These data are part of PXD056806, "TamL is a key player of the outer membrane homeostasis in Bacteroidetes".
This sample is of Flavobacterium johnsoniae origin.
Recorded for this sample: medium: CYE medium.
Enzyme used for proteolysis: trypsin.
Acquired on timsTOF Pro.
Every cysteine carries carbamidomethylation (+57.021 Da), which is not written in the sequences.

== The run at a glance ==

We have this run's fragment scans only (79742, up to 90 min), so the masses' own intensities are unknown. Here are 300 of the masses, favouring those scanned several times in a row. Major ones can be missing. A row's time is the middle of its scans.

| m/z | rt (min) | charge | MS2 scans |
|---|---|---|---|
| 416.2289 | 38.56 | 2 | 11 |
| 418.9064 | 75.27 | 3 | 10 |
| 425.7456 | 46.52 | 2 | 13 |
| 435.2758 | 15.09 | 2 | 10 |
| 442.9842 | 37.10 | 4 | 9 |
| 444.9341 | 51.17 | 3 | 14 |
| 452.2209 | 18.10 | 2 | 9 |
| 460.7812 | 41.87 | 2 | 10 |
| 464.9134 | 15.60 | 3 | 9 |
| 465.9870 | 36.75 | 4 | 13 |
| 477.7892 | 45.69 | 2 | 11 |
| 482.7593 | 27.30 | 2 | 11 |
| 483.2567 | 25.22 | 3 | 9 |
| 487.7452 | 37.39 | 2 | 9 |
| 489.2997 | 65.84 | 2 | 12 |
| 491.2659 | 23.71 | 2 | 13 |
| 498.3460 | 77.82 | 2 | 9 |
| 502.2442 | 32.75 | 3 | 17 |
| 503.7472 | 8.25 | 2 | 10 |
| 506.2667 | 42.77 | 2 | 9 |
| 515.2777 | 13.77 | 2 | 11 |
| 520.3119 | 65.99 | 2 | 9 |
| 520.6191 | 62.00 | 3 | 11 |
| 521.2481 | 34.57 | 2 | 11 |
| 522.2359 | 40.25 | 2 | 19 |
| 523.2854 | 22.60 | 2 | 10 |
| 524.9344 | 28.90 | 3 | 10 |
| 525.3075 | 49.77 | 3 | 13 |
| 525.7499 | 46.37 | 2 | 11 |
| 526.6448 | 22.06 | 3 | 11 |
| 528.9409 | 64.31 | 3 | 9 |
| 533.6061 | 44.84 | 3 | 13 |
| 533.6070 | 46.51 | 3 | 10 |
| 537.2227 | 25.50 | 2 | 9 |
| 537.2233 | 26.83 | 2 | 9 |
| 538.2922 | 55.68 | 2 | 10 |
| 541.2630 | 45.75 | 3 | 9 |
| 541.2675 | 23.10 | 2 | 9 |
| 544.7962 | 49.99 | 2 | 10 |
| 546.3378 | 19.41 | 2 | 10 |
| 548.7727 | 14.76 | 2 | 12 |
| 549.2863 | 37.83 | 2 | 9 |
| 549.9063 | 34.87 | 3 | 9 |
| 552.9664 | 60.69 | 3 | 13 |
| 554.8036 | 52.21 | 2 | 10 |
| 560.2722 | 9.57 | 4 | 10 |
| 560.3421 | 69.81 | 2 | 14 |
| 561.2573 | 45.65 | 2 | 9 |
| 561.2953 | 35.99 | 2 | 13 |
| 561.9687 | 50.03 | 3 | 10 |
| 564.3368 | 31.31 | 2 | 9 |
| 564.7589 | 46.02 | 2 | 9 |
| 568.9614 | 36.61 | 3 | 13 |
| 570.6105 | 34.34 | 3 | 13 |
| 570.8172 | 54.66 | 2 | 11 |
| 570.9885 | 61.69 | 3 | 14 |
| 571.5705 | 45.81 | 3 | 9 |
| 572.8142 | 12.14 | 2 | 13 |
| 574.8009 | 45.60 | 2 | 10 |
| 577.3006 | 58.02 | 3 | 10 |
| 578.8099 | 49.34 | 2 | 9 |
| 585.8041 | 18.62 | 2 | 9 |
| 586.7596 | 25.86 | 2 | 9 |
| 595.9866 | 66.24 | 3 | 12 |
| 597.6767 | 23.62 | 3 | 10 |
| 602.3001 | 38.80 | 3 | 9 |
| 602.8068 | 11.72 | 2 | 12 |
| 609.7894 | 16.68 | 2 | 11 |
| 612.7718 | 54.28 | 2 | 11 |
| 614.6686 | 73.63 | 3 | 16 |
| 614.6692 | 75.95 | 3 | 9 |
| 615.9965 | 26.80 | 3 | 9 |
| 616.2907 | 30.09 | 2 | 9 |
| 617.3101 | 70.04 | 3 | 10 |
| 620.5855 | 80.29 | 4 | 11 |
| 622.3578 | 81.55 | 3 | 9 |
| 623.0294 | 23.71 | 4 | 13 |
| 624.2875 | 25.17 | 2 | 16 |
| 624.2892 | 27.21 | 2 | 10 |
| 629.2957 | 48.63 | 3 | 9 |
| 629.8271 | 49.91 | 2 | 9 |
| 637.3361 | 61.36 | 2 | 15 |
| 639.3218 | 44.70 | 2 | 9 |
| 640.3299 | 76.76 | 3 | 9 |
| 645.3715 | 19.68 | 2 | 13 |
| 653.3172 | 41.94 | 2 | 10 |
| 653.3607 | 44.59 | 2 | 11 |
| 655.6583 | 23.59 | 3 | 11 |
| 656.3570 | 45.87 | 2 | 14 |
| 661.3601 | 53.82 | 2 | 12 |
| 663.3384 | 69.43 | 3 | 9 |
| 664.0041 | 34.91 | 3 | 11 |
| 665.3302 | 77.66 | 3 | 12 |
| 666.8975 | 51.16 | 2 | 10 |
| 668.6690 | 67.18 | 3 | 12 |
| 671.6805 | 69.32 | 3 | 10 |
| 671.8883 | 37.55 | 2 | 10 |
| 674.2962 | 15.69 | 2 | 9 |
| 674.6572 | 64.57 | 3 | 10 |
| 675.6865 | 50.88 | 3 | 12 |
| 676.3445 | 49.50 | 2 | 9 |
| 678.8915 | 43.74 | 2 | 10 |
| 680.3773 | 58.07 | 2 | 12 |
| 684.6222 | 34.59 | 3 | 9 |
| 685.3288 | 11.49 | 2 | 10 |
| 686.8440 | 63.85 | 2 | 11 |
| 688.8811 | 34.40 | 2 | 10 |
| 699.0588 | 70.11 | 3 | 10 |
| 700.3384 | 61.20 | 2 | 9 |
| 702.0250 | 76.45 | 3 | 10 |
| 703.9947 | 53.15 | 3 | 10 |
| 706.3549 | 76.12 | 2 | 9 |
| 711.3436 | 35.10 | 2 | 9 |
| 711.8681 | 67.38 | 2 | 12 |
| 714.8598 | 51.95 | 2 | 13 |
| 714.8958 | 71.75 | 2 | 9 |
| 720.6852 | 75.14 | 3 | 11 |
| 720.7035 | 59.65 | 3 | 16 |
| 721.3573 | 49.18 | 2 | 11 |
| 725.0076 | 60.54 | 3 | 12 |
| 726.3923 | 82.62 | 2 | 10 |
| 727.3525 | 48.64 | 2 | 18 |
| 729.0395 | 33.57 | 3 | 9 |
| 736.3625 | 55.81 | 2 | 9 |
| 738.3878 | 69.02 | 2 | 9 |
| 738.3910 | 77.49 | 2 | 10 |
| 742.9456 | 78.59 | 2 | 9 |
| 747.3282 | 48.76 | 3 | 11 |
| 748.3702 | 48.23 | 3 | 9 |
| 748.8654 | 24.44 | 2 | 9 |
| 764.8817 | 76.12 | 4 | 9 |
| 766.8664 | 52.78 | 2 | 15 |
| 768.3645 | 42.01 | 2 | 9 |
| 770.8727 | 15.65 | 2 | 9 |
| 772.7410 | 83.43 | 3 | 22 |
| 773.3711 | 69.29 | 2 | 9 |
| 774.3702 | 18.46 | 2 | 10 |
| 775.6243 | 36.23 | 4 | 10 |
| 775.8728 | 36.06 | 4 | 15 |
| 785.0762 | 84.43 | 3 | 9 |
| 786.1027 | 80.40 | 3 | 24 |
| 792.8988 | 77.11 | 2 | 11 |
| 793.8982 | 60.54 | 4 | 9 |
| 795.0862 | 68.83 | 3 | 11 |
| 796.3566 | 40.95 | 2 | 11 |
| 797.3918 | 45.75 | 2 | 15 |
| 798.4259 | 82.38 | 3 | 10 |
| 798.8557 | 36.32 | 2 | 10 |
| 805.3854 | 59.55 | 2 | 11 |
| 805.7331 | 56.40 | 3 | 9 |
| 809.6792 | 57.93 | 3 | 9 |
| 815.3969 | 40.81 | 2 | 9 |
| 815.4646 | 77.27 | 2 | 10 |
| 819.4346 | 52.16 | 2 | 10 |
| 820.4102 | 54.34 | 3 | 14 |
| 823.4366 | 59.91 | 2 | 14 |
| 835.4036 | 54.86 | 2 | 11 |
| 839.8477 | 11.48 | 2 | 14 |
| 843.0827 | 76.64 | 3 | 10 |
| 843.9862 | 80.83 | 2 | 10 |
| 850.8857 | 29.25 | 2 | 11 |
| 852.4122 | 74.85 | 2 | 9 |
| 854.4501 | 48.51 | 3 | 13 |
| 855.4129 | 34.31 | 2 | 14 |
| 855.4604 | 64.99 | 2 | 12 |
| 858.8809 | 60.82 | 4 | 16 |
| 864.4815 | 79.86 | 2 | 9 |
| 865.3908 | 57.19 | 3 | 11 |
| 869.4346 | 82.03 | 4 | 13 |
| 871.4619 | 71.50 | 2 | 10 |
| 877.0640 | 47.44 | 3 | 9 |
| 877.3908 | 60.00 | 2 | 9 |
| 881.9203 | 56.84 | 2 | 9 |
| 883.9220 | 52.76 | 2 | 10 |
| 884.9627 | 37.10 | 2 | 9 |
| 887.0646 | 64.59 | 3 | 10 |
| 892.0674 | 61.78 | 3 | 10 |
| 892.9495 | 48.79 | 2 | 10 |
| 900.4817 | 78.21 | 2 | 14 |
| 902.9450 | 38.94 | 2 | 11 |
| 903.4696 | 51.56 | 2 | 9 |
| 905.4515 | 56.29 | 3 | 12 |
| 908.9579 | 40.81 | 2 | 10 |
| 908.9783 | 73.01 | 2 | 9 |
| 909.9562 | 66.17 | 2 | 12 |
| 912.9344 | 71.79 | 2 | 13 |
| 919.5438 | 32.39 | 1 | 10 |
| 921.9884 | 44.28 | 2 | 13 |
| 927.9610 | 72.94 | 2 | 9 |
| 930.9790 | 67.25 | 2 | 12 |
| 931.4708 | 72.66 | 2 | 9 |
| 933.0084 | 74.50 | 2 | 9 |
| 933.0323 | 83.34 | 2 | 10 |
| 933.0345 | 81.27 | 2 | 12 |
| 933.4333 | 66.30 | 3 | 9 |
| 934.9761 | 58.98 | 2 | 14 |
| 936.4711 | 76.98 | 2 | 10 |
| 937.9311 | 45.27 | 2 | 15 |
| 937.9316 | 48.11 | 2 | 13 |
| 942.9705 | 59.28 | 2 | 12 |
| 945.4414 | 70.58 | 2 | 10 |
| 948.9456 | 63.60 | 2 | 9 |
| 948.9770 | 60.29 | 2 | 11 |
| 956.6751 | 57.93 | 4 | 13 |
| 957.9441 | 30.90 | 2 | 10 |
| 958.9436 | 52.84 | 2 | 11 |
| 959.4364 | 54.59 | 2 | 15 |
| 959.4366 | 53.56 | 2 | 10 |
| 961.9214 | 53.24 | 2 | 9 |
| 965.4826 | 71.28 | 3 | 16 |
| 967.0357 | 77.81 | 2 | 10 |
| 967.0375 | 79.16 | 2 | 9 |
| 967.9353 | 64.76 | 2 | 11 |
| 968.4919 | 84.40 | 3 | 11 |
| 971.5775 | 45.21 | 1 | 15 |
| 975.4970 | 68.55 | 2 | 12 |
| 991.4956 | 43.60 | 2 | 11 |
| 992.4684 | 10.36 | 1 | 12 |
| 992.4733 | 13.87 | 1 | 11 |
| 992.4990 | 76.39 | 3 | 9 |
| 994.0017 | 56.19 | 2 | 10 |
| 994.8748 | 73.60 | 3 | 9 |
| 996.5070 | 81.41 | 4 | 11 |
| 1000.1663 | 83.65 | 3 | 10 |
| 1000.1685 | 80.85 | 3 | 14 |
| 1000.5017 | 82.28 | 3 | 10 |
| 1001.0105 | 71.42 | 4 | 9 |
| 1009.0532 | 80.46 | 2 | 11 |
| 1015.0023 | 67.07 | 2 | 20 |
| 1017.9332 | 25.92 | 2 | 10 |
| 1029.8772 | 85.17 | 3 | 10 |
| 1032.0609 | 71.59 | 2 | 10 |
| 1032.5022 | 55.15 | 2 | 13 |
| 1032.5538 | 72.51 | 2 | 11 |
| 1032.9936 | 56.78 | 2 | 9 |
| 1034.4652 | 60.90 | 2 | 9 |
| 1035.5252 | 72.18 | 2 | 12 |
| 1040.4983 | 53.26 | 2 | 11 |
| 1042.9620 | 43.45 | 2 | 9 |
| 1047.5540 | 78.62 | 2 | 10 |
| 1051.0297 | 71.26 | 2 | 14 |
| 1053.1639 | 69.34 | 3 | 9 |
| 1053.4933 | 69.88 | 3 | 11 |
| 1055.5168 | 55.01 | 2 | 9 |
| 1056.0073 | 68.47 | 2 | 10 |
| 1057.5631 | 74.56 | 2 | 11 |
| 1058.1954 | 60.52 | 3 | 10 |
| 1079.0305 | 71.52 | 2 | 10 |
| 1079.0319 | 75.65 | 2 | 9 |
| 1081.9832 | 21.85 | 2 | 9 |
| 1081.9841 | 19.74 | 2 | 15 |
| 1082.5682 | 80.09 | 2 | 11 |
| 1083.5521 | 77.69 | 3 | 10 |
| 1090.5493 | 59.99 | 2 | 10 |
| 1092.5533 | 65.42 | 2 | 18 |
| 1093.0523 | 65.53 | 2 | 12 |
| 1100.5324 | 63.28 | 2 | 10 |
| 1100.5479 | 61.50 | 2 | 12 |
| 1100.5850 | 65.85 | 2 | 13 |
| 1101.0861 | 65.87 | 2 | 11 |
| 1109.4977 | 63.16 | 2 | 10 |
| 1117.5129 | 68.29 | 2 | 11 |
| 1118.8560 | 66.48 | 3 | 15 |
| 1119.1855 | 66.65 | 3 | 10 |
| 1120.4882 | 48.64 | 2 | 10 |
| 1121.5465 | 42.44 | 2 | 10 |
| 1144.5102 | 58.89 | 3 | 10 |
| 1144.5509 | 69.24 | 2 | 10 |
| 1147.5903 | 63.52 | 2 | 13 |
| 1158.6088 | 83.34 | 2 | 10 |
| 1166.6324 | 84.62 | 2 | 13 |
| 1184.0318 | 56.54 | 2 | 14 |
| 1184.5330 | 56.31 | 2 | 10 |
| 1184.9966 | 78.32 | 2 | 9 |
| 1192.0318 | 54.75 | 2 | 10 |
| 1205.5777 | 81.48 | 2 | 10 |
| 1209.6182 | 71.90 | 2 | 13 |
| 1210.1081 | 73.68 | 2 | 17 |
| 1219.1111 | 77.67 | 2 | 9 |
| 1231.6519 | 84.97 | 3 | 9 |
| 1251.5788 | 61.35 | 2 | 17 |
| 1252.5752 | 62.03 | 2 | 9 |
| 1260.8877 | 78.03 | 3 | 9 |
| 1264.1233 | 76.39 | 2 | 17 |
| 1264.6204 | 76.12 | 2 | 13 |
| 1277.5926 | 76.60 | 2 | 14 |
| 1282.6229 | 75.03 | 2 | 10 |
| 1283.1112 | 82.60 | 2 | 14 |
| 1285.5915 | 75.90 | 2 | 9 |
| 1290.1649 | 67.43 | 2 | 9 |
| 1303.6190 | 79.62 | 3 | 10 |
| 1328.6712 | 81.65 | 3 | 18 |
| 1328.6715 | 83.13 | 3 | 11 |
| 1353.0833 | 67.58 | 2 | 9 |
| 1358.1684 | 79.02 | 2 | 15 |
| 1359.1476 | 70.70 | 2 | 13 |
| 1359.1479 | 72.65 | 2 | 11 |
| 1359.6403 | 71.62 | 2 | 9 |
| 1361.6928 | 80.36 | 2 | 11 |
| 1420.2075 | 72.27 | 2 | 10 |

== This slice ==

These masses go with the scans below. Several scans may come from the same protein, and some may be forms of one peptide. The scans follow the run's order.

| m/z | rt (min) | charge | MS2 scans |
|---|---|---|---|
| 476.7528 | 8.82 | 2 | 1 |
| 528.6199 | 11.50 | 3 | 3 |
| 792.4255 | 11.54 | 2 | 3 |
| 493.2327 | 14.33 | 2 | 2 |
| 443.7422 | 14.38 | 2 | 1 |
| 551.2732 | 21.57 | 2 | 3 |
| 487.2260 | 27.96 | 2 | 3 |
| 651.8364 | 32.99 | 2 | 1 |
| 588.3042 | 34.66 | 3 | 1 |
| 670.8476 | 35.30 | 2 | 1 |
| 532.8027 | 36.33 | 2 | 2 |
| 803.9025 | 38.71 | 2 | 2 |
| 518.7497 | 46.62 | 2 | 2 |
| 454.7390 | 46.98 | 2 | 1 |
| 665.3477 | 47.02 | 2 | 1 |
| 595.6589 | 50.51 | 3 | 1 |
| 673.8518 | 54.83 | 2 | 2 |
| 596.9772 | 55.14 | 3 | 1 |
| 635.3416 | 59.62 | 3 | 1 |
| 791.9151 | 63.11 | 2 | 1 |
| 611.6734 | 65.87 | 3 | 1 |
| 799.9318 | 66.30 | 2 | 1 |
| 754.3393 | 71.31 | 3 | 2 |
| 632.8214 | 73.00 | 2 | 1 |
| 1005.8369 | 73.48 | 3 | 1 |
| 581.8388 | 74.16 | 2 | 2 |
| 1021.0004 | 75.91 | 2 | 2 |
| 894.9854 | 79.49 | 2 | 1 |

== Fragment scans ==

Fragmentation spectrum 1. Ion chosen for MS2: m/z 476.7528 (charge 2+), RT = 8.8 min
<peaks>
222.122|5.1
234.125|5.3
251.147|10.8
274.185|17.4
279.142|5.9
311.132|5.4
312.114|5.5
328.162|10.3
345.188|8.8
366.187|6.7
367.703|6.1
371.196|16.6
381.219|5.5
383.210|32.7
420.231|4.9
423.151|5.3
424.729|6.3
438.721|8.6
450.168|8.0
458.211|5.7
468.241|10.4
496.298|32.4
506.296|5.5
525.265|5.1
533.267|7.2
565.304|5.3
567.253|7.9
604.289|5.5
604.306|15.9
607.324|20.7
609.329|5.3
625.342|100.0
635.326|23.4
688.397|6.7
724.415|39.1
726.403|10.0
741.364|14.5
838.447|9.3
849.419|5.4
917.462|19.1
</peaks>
Fragment matches:
383.21: y(3)
496.30: y(4)
625.34: y(5)
724.42: y(6)
838.45: y(7)
328.16: b(3)
366.19: y(3)-NH3
607.32: y(5)-H2O
311.13: b(3)-NH3
468.24: precursor-NH3++
ID: NNVEIHAR
Match confidence: confident
From: Efflux transporter, RND family, MFP subunit (Fjoh_3238, A5FEV9)
Looks chimeric with: VLHAGSDVR, charge 2, m/z 477.26; its peaks: y(2) 274.19, y(5) 533.27, b(6) 565.30, y(6) 604.31, y(7) 741.36

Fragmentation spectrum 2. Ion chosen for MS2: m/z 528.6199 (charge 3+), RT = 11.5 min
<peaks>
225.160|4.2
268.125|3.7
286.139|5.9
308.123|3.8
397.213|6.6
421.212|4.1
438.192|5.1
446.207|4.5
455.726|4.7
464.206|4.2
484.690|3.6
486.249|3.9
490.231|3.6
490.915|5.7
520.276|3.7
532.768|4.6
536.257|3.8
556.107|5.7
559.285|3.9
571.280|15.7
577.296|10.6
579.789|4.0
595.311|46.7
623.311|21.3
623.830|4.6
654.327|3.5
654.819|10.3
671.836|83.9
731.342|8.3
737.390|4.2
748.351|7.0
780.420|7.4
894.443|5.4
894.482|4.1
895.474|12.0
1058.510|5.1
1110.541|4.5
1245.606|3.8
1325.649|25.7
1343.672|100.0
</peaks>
Fragment matches:
397.21: y(3)
595.31: y(5)
780.42: y(7)
894.48: y(8)
579.79: y(10)++
1245.61: y(11)
623.31: y(11)++
671.84: y(12)++
577.30: y(5)-H2O
571.28: y(10)-NH3++
1325.65: y(12)-NH3
225.16: b(2)-NH3
286.14: internal PST
ID: IKPSTYNGKPTYSK
Match confidence: confident
From: RemB (remB, A5FJC9)

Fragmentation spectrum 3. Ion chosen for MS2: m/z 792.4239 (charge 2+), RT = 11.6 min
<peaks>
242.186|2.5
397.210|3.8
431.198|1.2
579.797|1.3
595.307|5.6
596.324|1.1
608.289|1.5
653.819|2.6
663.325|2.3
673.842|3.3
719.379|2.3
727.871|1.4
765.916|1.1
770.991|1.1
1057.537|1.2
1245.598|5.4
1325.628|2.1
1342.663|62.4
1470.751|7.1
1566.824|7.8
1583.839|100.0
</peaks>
Same neutral mass as scan 2, at another charge and at about the same time. Shared peaks include scan 2's y(3), y(5), y(10)++ and y(11).
Fragment matches:
397.21: y(3)
595.31: y(5)
1057.54: y(9)
579.80: y(10)++
1245.60: y(11)
1342.66: y(12)
1470.75: y(13)
242.19: b(2)
719.38: b(13)++
1325.63: y(12)-NH3
663.33: y(12)-NH3++
1583.84: precursor
ID: IKPSTYNGKPTYSK
Match confidence: confident
From: RemB (remB, A5FJC9)

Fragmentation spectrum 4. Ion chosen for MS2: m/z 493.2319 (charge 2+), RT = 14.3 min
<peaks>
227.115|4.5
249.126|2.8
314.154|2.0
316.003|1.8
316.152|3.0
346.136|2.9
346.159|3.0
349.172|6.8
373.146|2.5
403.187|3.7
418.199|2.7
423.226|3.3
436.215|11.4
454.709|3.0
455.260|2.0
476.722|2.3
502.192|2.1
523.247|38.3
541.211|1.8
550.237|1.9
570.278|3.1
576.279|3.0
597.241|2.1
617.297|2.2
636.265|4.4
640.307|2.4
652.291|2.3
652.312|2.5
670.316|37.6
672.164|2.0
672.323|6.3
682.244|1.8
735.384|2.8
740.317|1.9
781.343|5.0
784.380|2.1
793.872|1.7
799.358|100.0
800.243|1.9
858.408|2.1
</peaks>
Fragment matches:
436.22: y(4)
523.25: y(5)
670.32: y(6)
799.36: y(7)
316.15: b(3)
781.34: y(7)-H2O
ID: SVEFSSSSR
Match confidence: confident
From: RemB (remB, A5FJC9)

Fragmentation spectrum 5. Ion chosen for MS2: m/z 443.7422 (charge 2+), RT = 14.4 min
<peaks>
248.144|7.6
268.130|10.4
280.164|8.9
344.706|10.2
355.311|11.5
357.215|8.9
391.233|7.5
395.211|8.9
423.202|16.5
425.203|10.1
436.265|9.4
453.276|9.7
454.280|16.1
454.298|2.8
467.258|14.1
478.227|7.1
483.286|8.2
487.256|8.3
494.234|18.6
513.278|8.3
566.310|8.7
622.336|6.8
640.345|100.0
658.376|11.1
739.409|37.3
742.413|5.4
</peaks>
Fragment matches:
454.28: y(4)
640.35: y(6)
739.41: y(7)
436.27: y(4)-H2O
622.34: y(6)-H2O
423.20: internal ADVH
ID: FVADVHAK
Match confidence: probable
From: Efflux transporter, RND family, MFP subunit (Fjoh_3238, A5FEV9)

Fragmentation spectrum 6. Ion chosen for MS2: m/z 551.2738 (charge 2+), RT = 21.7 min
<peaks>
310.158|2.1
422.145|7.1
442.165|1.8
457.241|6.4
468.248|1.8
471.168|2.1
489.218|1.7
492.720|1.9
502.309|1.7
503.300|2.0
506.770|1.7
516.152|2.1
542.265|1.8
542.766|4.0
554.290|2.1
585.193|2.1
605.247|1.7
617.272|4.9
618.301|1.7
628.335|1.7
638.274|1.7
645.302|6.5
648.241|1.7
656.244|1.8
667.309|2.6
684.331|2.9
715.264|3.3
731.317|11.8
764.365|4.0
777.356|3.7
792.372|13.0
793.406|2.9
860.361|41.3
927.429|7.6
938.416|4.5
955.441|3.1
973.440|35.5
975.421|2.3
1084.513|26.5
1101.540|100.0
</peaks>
Fragment matches:
457.24: y(3)
617.27: y(4)
731.32: y(5)
860.36: y(6)
973.44: y(7)
645.30: b(5)
792.37: b(6)
955.44: b(7)
468.25: b(4)-NH3
938.42: b(7)-NH3
542.27: precursor-H2O++
542.77: precursor-NH3++
1101.54: precursor
471.17: internal CFY
ID: KLENCFYK
Match confidence: confident
From: RemB (remB, A5FJC9)

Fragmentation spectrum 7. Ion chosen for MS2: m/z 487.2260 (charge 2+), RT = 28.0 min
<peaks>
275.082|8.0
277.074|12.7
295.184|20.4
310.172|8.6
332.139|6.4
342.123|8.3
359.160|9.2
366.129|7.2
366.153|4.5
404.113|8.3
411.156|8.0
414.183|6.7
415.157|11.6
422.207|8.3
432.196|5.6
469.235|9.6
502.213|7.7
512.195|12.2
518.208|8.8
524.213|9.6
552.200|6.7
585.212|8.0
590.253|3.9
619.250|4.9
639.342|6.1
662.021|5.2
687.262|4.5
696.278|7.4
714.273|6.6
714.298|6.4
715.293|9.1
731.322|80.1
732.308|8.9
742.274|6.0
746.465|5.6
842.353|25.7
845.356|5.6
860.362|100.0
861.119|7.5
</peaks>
Fragment matches:
310.17: y(2)
731.32: y(5)
860.36: y(6)
714.30: y(5)-NH3
842.35: y(6)-H2O
275.08: internal NC
585.21: internal NCFY
ID: LENCFYK
Match confidence: probable
From: RemB (remB, A5FJC9)

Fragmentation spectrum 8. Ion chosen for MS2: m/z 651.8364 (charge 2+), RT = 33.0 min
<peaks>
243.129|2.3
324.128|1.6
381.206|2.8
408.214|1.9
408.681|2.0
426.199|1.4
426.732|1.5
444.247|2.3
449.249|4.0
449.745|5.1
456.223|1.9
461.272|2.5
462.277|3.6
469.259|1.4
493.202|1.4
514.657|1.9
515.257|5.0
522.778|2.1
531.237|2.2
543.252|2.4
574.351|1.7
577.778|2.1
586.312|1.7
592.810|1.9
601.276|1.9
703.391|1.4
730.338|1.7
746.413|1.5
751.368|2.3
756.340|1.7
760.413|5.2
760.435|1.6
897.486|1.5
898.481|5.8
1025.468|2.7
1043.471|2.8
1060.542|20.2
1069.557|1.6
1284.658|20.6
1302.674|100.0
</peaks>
Fragment matches:
461.27: y(4)
574.35: y(5)
703.39: y(6)
760.41: y(7)
897.49: y(8)
449.25: y(8)++
1060.54: y(9)
243.13: b(2)
543.25: b(4)
1043.47: b(9)
444.25: y(4)-NH3
456.22: b(8)-H2O++
1025.47: b(9)-H2O
515.26: a(4)
324.13: internal HGE
ID: EIYHGELSNIK
Match confidence: confident
From: Na(+)/H(+) antiporter NhaA 1 (nhaA1, A5FLP0)

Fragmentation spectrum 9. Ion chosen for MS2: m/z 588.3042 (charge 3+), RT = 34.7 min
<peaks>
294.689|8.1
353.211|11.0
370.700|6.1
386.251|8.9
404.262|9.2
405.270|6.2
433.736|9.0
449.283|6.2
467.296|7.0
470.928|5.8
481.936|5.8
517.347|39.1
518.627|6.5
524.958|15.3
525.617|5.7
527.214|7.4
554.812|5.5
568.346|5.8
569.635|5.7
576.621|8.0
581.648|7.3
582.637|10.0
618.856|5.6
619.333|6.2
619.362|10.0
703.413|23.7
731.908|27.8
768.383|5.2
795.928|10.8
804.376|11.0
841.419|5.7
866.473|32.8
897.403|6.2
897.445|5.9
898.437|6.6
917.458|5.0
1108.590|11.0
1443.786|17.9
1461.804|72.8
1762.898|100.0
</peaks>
Fragment matches:
404.26: y(3)
517.35: y(4)
703.41: y(6)
866.47: y(7)
433.74: y(7)++
1108.59: y(9)
554.81: y(9)++
618.86: y(10)++
1461.80: y(12)
795.93: y(13)++
527.21: b(5)
768.38: b(7)
897.45: b(8)
386.25: y(3)-H2O
1443.79: y(12)-H2O
582.64: precursor-NH3+++
1762.90: precursor
467.30: internal PQKI
ID: GDEPQKIEYDALTKR
Match confidence: confident
From: Peptidase family M28 (SAMN05444388_102191, A0A1M5IP66)

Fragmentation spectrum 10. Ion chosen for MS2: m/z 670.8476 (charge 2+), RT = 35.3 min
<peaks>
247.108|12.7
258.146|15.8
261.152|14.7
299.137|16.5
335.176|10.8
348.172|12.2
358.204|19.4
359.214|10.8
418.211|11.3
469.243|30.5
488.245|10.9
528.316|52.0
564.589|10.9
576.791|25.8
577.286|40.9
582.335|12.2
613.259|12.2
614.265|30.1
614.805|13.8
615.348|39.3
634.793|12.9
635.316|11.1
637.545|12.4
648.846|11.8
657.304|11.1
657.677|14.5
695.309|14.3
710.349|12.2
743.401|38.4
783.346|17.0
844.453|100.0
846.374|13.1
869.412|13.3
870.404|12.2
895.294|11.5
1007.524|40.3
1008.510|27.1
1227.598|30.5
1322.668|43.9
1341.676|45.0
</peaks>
Fragment matches:
358.20: y(3)
528.32: y(5)
615.35: y(6)
743.40: y(7)
844.45: y(8)
1007.52: y(9)
1227.60: y(11)
870.40: b(8)
576.79: y(10)-H2O++
577.29: y(10)-NH3++
258.15: internal SGI
ID: IGYYTQSGINPK
Match confidence: confident
From: ATP-binding cassette, subfamily F, uup (SAMN05444388_102577, A0A1M5JKT1)

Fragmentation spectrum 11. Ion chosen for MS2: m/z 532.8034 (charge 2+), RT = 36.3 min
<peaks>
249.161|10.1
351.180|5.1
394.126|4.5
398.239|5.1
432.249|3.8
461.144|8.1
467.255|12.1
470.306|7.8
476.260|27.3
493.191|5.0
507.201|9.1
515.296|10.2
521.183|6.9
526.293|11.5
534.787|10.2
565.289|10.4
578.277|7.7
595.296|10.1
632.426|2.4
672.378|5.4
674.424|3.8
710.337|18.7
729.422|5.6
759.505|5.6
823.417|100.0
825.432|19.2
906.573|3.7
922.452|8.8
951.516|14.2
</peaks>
Fragment matches:
432.25: y(4)
710.34: y(6)
823.42: y(7)
951.52: y(8)
476.26: y(8)++
470.31: b(4)
578.28: y(5)-NH3
467.26: y(8)-H2O++
394.13: internal DYD
493.19: internal DYDV
ID: LKIDYDVAK
Match confidence: confident
From: ATPase AAA-2 domain protein (Fjoh_2583, A5FGR7)

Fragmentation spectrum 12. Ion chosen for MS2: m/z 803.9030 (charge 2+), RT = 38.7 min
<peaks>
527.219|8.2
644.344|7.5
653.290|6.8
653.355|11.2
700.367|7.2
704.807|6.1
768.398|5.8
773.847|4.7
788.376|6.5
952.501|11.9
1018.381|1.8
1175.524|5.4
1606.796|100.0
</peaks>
Compared with scan 9, this peptide measures about 156.10 Da lighter. The peaks in common include scan 9's b(5) and b(7). Moved by the same mass: scan 9's y(9) to 952.50 (y(8) here).
Fragment matches:
952.50: y(8)
653.36: y(11)++
527.22: b(5)
768.40: b(7)
1175.52: b(10)
644.34: y(11)-H2O++
1606.80: precursor
ID: GDEPQKIEYDALTK
Match confidence: probable
From: Peptidase family M28 (SAMN05444388_102191, A0A1M5IP66)

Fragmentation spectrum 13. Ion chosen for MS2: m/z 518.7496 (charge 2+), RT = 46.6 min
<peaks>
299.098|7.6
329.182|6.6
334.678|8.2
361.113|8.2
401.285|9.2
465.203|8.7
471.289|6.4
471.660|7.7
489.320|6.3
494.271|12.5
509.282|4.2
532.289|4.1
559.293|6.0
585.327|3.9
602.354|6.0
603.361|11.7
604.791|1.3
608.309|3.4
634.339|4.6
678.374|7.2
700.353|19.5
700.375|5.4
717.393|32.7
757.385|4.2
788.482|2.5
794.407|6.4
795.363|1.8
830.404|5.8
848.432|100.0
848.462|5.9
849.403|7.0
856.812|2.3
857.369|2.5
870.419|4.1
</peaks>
Fragment matches:
401.29: y(3)
602.35: y(5)
717.39: y(6)
848.43: y(7)
471.29: y(4)-NH3
585.33: y(5)-NH3
700.35: y(6)-NH3
830.40: y(7)-H2O
ID: GMMDNSIIR
Match confidence: confident
From: Candidate alpha-glycosidase Glycoside hydrolase family 97 (Fjoh_3873, A5FD29)

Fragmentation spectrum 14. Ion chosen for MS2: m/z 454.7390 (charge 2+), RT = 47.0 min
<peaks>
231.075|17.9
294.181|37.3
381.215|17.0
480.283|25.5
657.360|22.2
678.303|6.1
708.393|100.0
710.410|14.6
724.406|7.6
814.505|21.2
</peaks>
Fragment matches:
294.18: y(2)
381.22: y(3)
480.28: y(4)
708.39: y(6)
ID: AELDVSFK
Match confidence: confident
From: GTPase Obg (obg, A5FMX0)

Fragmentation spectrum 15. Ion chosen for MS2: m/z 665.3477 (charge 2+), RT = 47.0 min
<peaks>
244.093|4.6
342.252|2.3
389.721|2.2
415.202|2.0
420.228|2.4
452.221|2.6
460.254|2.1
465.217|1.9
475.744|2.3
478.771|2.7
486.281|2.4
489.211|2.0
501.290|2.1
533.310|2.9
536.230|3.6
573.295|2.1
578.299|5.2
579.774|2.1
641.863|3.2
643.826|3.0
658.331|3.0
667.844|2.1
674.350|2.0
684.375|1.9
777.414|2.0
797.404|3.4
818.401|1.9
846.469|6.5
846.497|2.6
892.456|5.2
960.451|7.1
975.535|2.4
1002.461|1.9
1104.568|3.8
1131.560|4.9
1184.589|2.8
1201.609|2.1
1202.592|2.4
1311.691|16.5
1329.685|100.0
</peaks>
Fragment matches:
960.45: y(7)
1201.61: y(10)
533.31: b(5)
892.46: b(8)
536.23: y(4)-NH3
1329.69: precursor
ID: KAGLYMIDQYK
Match confidence: probable
From: Peptidase family M28 (SAMN05444388_102191, A0A1M5IP66)

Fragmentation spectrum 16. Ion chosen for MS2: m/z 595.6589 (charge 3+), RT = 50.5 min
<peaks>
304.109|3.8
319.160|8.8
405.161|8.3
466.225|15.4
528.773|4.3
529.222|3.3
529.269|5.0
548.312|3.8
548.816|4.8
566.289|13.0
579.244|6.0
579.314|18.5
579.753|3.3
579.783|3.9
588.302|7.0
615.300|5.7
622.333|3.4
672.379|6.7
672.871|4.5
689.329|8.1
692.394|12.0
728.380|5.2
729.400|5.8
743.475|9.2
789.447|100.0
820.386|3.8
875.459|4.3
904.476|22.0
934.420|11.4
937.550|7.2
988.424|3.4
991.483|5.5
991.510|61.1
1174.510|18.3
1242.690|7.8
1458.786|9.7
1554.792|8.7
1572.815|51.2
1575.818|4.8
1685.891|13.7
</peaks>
Fragment matches:
743.48: y(6)
937.55: y(8)
548.31: y(10)++
1242.69: y(11)
672.38: y(12)++
729.40: y(13)++
1572.82: y(14)
1685.89: y(15)
1554.79: y(14)-H2O
548.82: y(10)++ 13C
ID: VLDNTFSAGHKIDVIR
Match confidence: confident
From: Elongation factor P (efp, A5FFT9)

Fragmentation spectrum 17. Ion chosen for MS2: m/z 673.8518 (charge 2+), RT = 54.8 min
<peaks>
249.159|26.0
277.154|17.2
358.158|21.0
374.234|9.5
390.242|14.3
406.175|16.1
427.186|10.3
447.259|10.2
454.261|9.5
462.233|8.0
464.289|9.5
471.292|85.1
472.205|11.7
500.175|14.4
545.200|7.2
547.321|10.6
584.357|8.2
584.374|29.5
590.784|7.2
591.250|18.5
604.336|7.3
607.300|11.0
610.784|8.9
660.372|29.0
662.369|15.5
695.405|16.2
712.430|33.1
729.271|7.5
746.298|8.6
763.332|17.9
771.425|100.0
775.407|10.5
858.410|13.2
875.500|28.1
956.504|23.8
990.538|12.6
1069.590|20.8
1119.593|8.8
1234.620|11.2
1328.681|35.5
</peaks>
Fragment matches:
374.23: y(3)
471.29: y(4)
584.37: y(5)
712.43: y(6)
875.50: y(7)
358.16: b(3)
472.21: b(4)
763.33: b(6)
454.26: y(4)-NH3
695.41: y(6)-NH3
746.30: b(6)-NH3
858.41: b(7)-H2O
ID: IDENYQLPNIK
Match confidence: confident
From: Candidate alpha-glycosidase Glycoside hydrolase family 97 (Fjoh_3873, A5FD29)
Looks chimeric with: YLLGQPSPETLK, charge 2, m/z 673.37; its peaks: b(2) 277.15, b(4) 447.26, y(7) 771.43, y(9) 956.50, y(10) 1069.59

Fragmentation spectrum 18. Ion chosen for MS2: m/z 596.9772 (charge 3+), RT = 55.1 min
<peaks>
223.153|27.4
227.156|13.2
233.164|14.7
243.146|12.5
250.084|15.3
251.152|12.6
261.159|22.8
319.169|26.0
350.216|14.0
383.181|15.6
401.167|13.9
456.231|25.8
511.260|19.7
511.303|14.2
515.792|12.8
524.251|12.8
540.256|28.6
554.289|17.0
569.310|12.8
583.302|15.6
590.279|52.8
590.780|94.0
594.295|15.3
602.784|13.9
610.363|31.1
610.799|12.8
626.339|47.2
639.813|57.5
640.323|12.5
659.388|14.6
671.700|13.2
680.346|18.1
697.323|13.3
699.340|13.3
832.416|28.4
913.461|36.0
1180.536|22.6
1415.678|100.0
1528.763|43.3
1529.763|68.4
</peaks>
Fragment matches:
319.17: y(3)
456.23: y(4)
569.31: y(5)
626.34: y(6)
590.28: y(11)++
639.81: y(12)++
1415.68: y(13)
1528.76: y(14)
261.16: b(2)
511.30: b(4)
699.34: y(13)-H2O++
243.15: b(2)-H2O
233.16: a(2)
251.15: internal LH
350.22: internal LHV
1529.76: y(14) 13C
ID: LFLHVTGEEHGLHGSR
Match confidence: confident
From: Peptidase family M28 (SAMN05444388_102191, A0A1M5IP66)

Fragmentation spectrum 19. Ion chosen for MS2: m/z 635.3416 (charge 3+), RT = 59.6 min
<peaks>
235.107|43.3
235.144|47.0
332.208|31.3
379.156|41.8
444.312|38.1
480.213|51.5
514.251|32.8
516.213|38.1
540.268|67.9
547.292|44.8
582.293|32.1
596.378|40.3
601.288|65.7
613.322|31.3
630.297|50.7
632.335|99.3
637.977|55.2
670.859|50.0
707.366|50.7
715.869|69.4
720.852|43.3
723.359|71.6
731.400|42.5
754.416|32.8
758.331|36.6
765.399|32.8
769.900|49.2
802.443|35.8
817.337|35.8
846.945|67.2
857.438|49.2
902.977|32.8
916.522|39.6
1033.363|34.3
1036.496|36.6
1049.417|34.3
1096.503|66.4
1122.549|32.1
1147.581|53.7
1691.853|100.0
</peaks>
Fragment matches:
632.34: y(5)
731.40: y(6)
1691.85: y(15)
902.98: y(16)++
613.32: y(11)-H2O++
857.44: b(8)-NH3
ID: VIYVN(deam)AVNDALVEEAKR
Match confidence: unlikely
Other possibilities: VIYVNAVN(deam)DALVEEAKR [unlikely]
The peaks do not settle the modification site.
From: RemB (remB, A5FJC9), if the peptide is right

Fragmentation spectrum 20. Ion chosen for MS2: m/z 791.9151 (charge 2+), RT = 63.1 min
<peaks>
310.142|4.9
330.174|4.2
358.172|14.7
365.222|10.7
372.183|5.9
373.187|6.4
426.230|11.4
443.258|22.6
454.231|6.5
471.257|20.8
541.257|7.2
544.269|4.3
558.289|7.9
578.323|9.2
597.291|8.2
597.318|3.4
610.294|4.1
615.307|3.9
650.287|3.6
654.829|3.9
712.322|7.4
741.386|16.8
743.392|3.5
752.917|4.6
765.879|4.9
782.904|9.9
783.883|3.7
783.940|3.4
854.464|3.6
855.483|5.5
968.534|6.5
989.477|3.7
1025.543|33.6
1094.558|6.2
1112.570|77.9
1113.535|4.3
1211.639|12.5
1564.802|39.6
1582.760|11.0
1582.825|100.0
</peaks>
Fragment matches:
365.22: y(3)
578.32: y(5)
741.39: y(6)
854.46: y(7)
968.53: y(8)
1025.54: y(9)
1112.57: y(10)
1211.64: y(11)
372.18: b(4)
471.26: b(5)
558.29: b(6)
615.31: b(7)
1094.56: y(10)-H2O
597.32: y(11)-H2O++
654.83: y(12)-NH3++
454.23: b(5)-NH3
541.26: b(6)-NH3
597.29: b(7)-H2O
712.32: b(8)-NH3
443.26: a(5)
782.90: precursor-H2O++
1582.83: precursor
358.17: internal GSNV
ID: IGSNVSGNLYNVAFK
Match confidence: confident
From: Glucosylceramidase (SAMN05444388_101367, A0A1M5GEC4)

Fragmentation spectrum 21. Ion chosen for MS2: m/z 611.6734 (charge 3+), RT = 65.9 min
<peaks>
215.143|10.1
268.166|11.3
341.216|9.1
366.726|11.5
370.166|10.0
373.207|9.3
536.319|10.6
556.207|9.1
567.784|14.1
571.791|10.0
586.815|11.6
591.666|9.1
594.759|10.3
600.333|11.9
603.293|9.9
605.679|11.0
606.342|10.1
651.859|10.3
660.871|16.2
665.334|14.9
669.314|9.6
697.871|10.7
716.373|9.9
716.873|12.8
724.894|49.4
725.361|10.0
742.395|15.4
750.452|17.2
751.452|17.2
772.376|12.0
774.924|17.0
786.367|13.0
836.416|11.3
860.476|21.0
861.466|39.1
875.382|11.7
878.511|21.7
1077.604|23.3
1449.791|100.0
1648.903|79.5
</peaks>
Fragment matches:
536.32: y(4)
750.45: y(6)
878.51: y(7)
1077.60: y(9)
724.89: y(12)++
1648.90: y(14)
860.48: y(15)++
366.73: y(6)-H2O++
651.86: y(11)-NH3++
716.37: y(12)-NH3++
268.17: b(3)-H2O
605.68: precursor-H2O+++
716.87: y(12)-NH3++ 13C
ID: IATVELEQAQTLFNKK
Match confidence: probable
From: Efflux transporter, RND family, MFP subunit (Fjoh_3238, A5FEV9)

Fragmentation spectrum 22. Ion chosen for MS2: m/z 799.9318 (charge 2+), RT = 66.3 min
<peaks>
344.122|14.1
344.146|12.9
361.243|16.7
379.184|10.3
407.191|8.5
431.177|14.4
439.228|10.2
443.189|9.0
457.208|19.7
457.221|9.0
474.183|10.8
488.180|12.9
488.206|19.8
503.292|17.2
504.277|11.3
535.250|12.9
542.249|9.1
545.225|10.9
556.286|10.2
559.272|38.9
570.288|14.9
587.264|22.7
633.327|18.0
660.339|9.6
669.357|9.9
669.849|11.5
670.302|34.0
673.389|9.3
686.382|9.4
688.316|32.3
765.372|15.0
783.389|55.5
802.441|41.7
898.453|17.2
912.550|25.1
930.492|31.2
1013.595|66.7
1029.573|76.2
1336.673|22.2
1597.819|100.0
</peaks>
Fragment matches:
503.29: y(4)
673.39: y(6)
802.44: y(7)
930.49: y(8)
1029.57: y(9)
344.12: b(3)
457.21: b(4)
570.29: b(5)
669.36: b(6)
ID: NNDLIVQEGIQSLR
Match confidence: confident
From: Efflux transporter, RND family, MFP subunit (Fjoh_3238, A5FEV9)

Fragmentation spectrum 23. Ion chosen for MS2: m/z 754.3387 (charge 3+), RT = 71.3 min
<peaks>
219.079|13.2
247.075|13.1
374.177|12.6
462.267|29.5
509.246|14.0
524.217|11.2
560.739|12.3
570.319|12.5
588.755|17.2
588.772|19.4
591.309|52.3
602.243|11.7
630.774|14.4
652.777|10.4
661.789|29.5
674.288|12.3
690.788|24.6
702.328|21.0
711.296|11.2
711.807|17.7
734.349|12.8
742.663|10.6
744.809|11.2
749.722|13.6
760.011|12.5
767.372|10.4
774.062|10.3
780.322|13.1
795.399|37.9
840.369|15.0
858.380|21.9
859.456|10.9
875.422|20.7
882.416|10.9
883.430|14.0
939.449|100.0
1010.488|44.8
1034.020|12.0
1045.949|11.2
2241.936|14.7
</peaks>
Fragment matches:
462.27: y(4)
591.31: y(5)
795.40: y(7)
882.42: y(8)
939.45: y(9)
1010.49: y(10)
858.38: b(7)
560.74: b(9)++
661.79: b(11)++
840.37: b(7)-H2O
652.78: b(11)-H2O++
219.08: internal DM-CO
247.08: internal DM
ID: EKDEQDIFDMAGSGFESTVR
Match confidence: probable
From: Prephenate dehydrogenase (BKM63_03930, A0A1J7BY93)

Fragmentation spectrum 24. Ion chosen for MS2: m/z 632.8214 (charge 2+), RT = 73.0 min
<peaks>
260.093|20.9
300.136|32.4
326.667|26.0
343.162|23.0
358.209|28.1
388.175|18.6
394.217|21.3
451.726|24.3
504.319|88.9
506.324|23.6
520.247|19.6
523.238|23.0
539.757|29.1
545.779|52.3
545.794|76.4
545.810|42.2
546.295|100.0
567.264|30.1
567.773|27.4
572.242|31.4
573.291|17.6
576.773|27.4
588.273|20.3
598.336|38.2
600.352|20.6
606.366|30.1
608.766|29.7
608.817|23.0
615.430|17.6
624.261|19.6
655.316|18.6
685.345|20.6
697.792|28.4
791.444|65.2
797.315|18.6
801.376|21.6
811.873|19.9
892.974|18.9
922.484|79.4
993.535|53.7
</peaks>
Fragment matches:
504.32: y(4)
791.44: y(6)
922.48: y(7)
993.54: y(8)
545.79: y(9)++
343.16: b(4)
300.14: internal PAM
546.30: y(9)++ 13C
ID: SSPAMWTPIFK
Match confidence: confident
From: Prephenate dehydrogenase (BKM63_03930, A0A1J7BY93)

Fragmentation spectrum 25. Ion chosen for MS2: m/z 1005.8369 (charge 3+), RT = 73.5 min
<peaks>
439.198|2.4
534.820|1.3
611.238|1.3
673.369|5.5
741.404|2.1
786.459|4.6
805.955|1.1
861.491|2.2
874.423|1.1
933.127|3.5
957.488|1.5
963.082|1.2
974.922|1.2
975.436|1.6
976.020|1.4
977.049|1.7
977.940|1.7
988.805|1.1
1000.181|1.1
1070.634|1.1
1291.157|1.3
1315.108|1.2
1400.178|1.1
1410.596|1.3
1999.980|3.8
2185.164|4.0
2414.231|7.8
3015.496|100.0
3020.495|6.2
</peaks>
Fragment matches:
673.37: y(7)
786.46: y(8)
2185.16: y(22)
2414.23: y(24)
933.13: y(27)+++
439.20: b(4)
3015.50: precursor
ID: FAGYYNDYAETLKPSGGNPAIIPGMGIAK
Match confidence: probable
From: RemB (remB, A5FJC9)

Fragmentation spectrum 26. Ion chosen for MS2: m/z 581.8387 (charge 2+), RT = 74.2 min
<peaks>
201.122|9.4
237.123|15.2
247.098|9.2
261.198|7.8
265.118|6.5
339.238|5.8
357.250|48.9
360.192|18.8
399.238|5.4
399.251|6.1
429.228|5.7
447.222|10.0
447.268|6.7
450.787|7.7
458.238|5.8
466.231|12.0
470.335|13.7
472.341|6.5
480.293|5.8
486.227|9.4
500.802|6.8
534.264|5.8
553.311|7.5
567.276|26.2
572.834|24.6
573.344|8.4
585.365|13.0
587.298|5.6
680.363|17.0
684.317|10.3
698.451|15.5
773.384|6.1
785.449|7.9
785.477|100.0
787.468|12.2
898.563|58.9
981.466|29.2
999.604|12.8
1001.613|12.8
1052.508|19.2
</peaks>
Fragment matches:
357.25: y(3)
470.34: y(4)
585.37: y(5)
698.45: y(6)
785.48: y(7)
898.56: y(8)
999.60: y(9)
265.12: b(2)
339.24: y(3)-H2O
360.19: b(3)-H2O
447.22: b(4)-H2O
237.12: a(2)
572.83: precursor-H2O++
201.12: internal IS
ID: YTISIDIPLK
Match confidence: confident
From: RemB (remB, A5FJC9)

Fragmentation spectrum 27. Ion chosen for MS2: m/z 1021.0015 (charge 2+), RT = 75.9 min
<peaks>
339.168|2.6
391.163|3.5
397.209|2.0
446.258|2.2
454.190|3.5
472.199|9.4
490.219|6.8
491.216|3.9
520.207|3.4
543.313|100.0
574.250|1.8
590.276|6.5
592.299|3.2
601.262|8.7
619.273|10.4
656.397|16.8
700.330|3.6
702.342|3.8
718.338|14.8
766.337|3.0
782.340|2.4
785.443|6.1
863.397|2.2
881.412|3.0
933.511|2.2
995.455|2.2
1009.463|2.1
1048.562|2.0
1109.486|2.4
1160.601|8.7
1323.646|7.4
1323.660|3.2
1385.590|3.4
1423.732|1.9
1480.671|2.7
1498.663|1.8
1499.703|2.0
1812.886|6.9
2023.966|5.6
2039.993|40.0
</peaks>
Fragment matches:
446.26: y(4)
543.31: y(5)
656.40: y(6)
785.44: y(7)
1160.60: y(10)
1323.66: y(11)
1812.89: y(15)
472.20: b(4)
619.27: b(5)
718.34: b(6)
881.41: b(7)
995.46: b(8)
1109.49: b(9)
1385.59: b(11)
1498.66: b(12)
339.17: b(3)-H2O
454.19: b(4)-H2O
601.26: b(5)-H2O
700.33: b(6)-H2O
863.40: b(7)-H2O
1480.67: b(12)-H2O
391.16: internal QDF
397.21: internal IPAD
ID: EVQDFVYNNFEIPADLK
Match confidence: confident
From: RemB (remB, A5FJC9)

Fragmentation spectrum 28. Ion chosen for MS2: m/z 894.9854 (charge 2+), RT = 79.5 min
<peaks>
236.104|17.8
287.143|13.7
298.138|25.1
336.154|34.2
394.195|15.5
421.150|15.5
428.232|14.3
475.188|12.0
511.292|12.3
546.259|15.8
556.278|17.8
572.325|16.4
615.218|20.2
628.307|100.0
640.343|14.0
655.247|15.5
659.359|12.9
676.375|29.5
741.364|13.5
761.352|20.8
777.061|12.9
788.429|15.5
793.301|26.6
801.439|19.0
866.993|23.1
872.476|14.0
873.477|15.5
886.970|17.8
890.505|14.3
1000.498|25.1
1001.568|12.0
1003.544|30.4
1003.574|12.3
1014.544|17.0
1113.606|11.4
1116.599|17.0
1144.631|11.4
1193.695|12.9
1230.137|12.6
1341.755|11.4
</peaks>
Fragment matches:
628.31: y(6)
1000.50: y(10)
1113.61: y(11)
336.15: b(3)
676.38: b(6)
890.51: b(8)
546.26: b(5)-NH3
872.48: b(8)-H2O
873.48: b(8)-NH3
1144.63: b(11)-NH3
ID: STFLNLLTGTIPPDSGR
Match confidence: probable
From: ATP-binding cassette, subfamily F, uup (SAMN05444388_102577, A0A1M5JKT1)

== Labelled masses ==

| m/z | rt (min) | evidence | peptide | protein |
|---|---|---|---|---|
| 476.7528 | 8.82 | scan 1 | NNVEIHAR | Efflux transporter, RND family, MFP subunit (A5FEV9) |
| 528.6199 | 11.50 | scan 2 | IKPSTYNGKPTYSK | remB |
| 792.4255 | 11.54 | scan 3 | IKPSTYNGKPTYSK | remB |
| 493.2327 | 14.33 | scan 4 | SVEFSSSSR | remB |
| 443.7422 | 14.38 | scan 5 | FVADVHAK | Efflux transporter, RND family, MFP subunit (A5FEV9) |
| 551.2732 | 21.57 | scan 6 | KLENCFYK | remB |
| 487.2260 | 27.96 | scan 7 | LENCFYK | remB |
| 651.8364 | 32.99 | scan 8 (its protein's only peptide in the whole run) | EIYHGELSNIK | nhaA1 (rests on one peptide) |
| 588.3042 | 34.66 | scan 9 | GDEPQKIEYDALTKR | Peptidase family M28 (A0A1M5IP66) |
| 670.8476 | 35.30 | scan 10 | IGYYTQSGINPK | ATP-binding cassette, subfamily F, uup (A0A1M5JKT1) |
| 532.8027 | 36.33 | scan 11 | LKIDYDVAK | ATPase AAA-2 domain protein (A5FGR7) |
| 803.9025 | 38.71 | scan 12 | GDEPQKIEYDALTK | Peptidase family M28 (A0A1M5IP66) |
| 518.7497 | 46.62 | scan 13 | GMMDNSIIR | Candidate alpha-glycosidase Glycoside hydrolase family 97 (A5FD29) |
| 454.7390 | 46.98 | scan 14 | AELDVSFK | obg |
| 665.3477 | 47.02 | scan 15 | KAGLYMIDQYK | Peptidase family M28 (A0A1M5IP66) |
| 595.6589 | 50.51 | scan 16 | VLDNTFSAGHKIDVIR | efp |
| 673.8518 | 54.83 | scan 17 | IDENYQLPNIK | Candidate alpha-glycosidase Glycoside hydrolase family 97 (A5FD29) |
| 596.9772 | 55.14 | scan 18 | LFLHVTGEEHGLHGSR | Peptidase family M28 (A0A1M5IP66) |
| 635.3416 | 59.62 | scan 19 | VIYVN(deam)AVNDALVEEAKR (only a guess) | remB, if the peptide is right |
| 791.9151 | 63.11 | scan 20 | IGSNVSGNLYNVAFK | Glucosylceramidase (A0A1M5GEC4) |
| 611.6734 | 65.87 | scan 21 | IATVELEQAQTLFNKK | Efflux transporter, RND family, MFP subunit (A5FEV9) |
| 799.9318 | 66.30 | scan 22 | NNDLIVQEGIQSLR | Efflux transporter, RND family, MFP subunit (A5FEV9) |
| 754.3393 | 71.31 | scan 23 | EKDEQDIFDMAGSGFESTVR | Prephenate dehydrogenase (A0A1J7BY93) |
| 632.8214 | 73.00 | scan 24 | SSPAMWTPIFK | Prephenate dehydrogenase (A0A1J7BY93) |
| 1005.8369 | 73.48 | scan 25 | FAGYYNDYAETLKPSGGNPAIIPGMGIAK | remB |
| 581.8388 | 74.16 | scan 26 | YTISIDIPLK | remB |
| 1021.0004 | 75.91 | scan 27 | EVQDFVYNNFEIPADLK | remB |
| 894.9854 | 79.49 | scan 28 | STFLNLLTGTIPPDSGR | ATP-binding cassette, subfamily F, uup (A0A1M5JKT1) |

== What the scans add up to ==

- Scans 1, 5, 21 and 22: 4 peptides of Efflux transporter, RND family, MFP subunit (Fjoh_3238, A5FEV9). These scans cover residues 51-66, 116-131 and 340-353 of its 368 residues.
- Scans 2, 3, 4, 6, 7, 25, 26 and 27: 7 peptides of RemB (remB, A5FJC9). These scans cover residues 44-68, 114-137, 306-334 and 468-476 of its 702 residues. Scan 19 may belong here too.
- Scans 9, 12, 15 and 18: 4 peptides of Peptidase family M28 (SAMN05444388_102191, A0A1M5IP66). These scans cover residues 67-77, 179-194 and 302-316 of its 341 residues.
- Scans 10 and 28: 2 peptides of ATP-binding cassette, subfamily F, uup (SAMN05444388_102577, A0A1M5JKT1). These scans cover residues 352-368 and 377-388 of its 620 residues.
- Scans 13 and 17: 2 peptides of Candidate alpha-glycosidase Glycoside hydrolase family 97 (Fjoh_3873, A5FD29). These scans cover residues 82-92 and 379-387 of its 647 residues.
- Scans 23 and 24: 2 peptides of Prephenate dehydrogenase (BKM63_03930, A0A1J7BY93). These scans cover residues 199-218 and 222-232 of its 285 residues.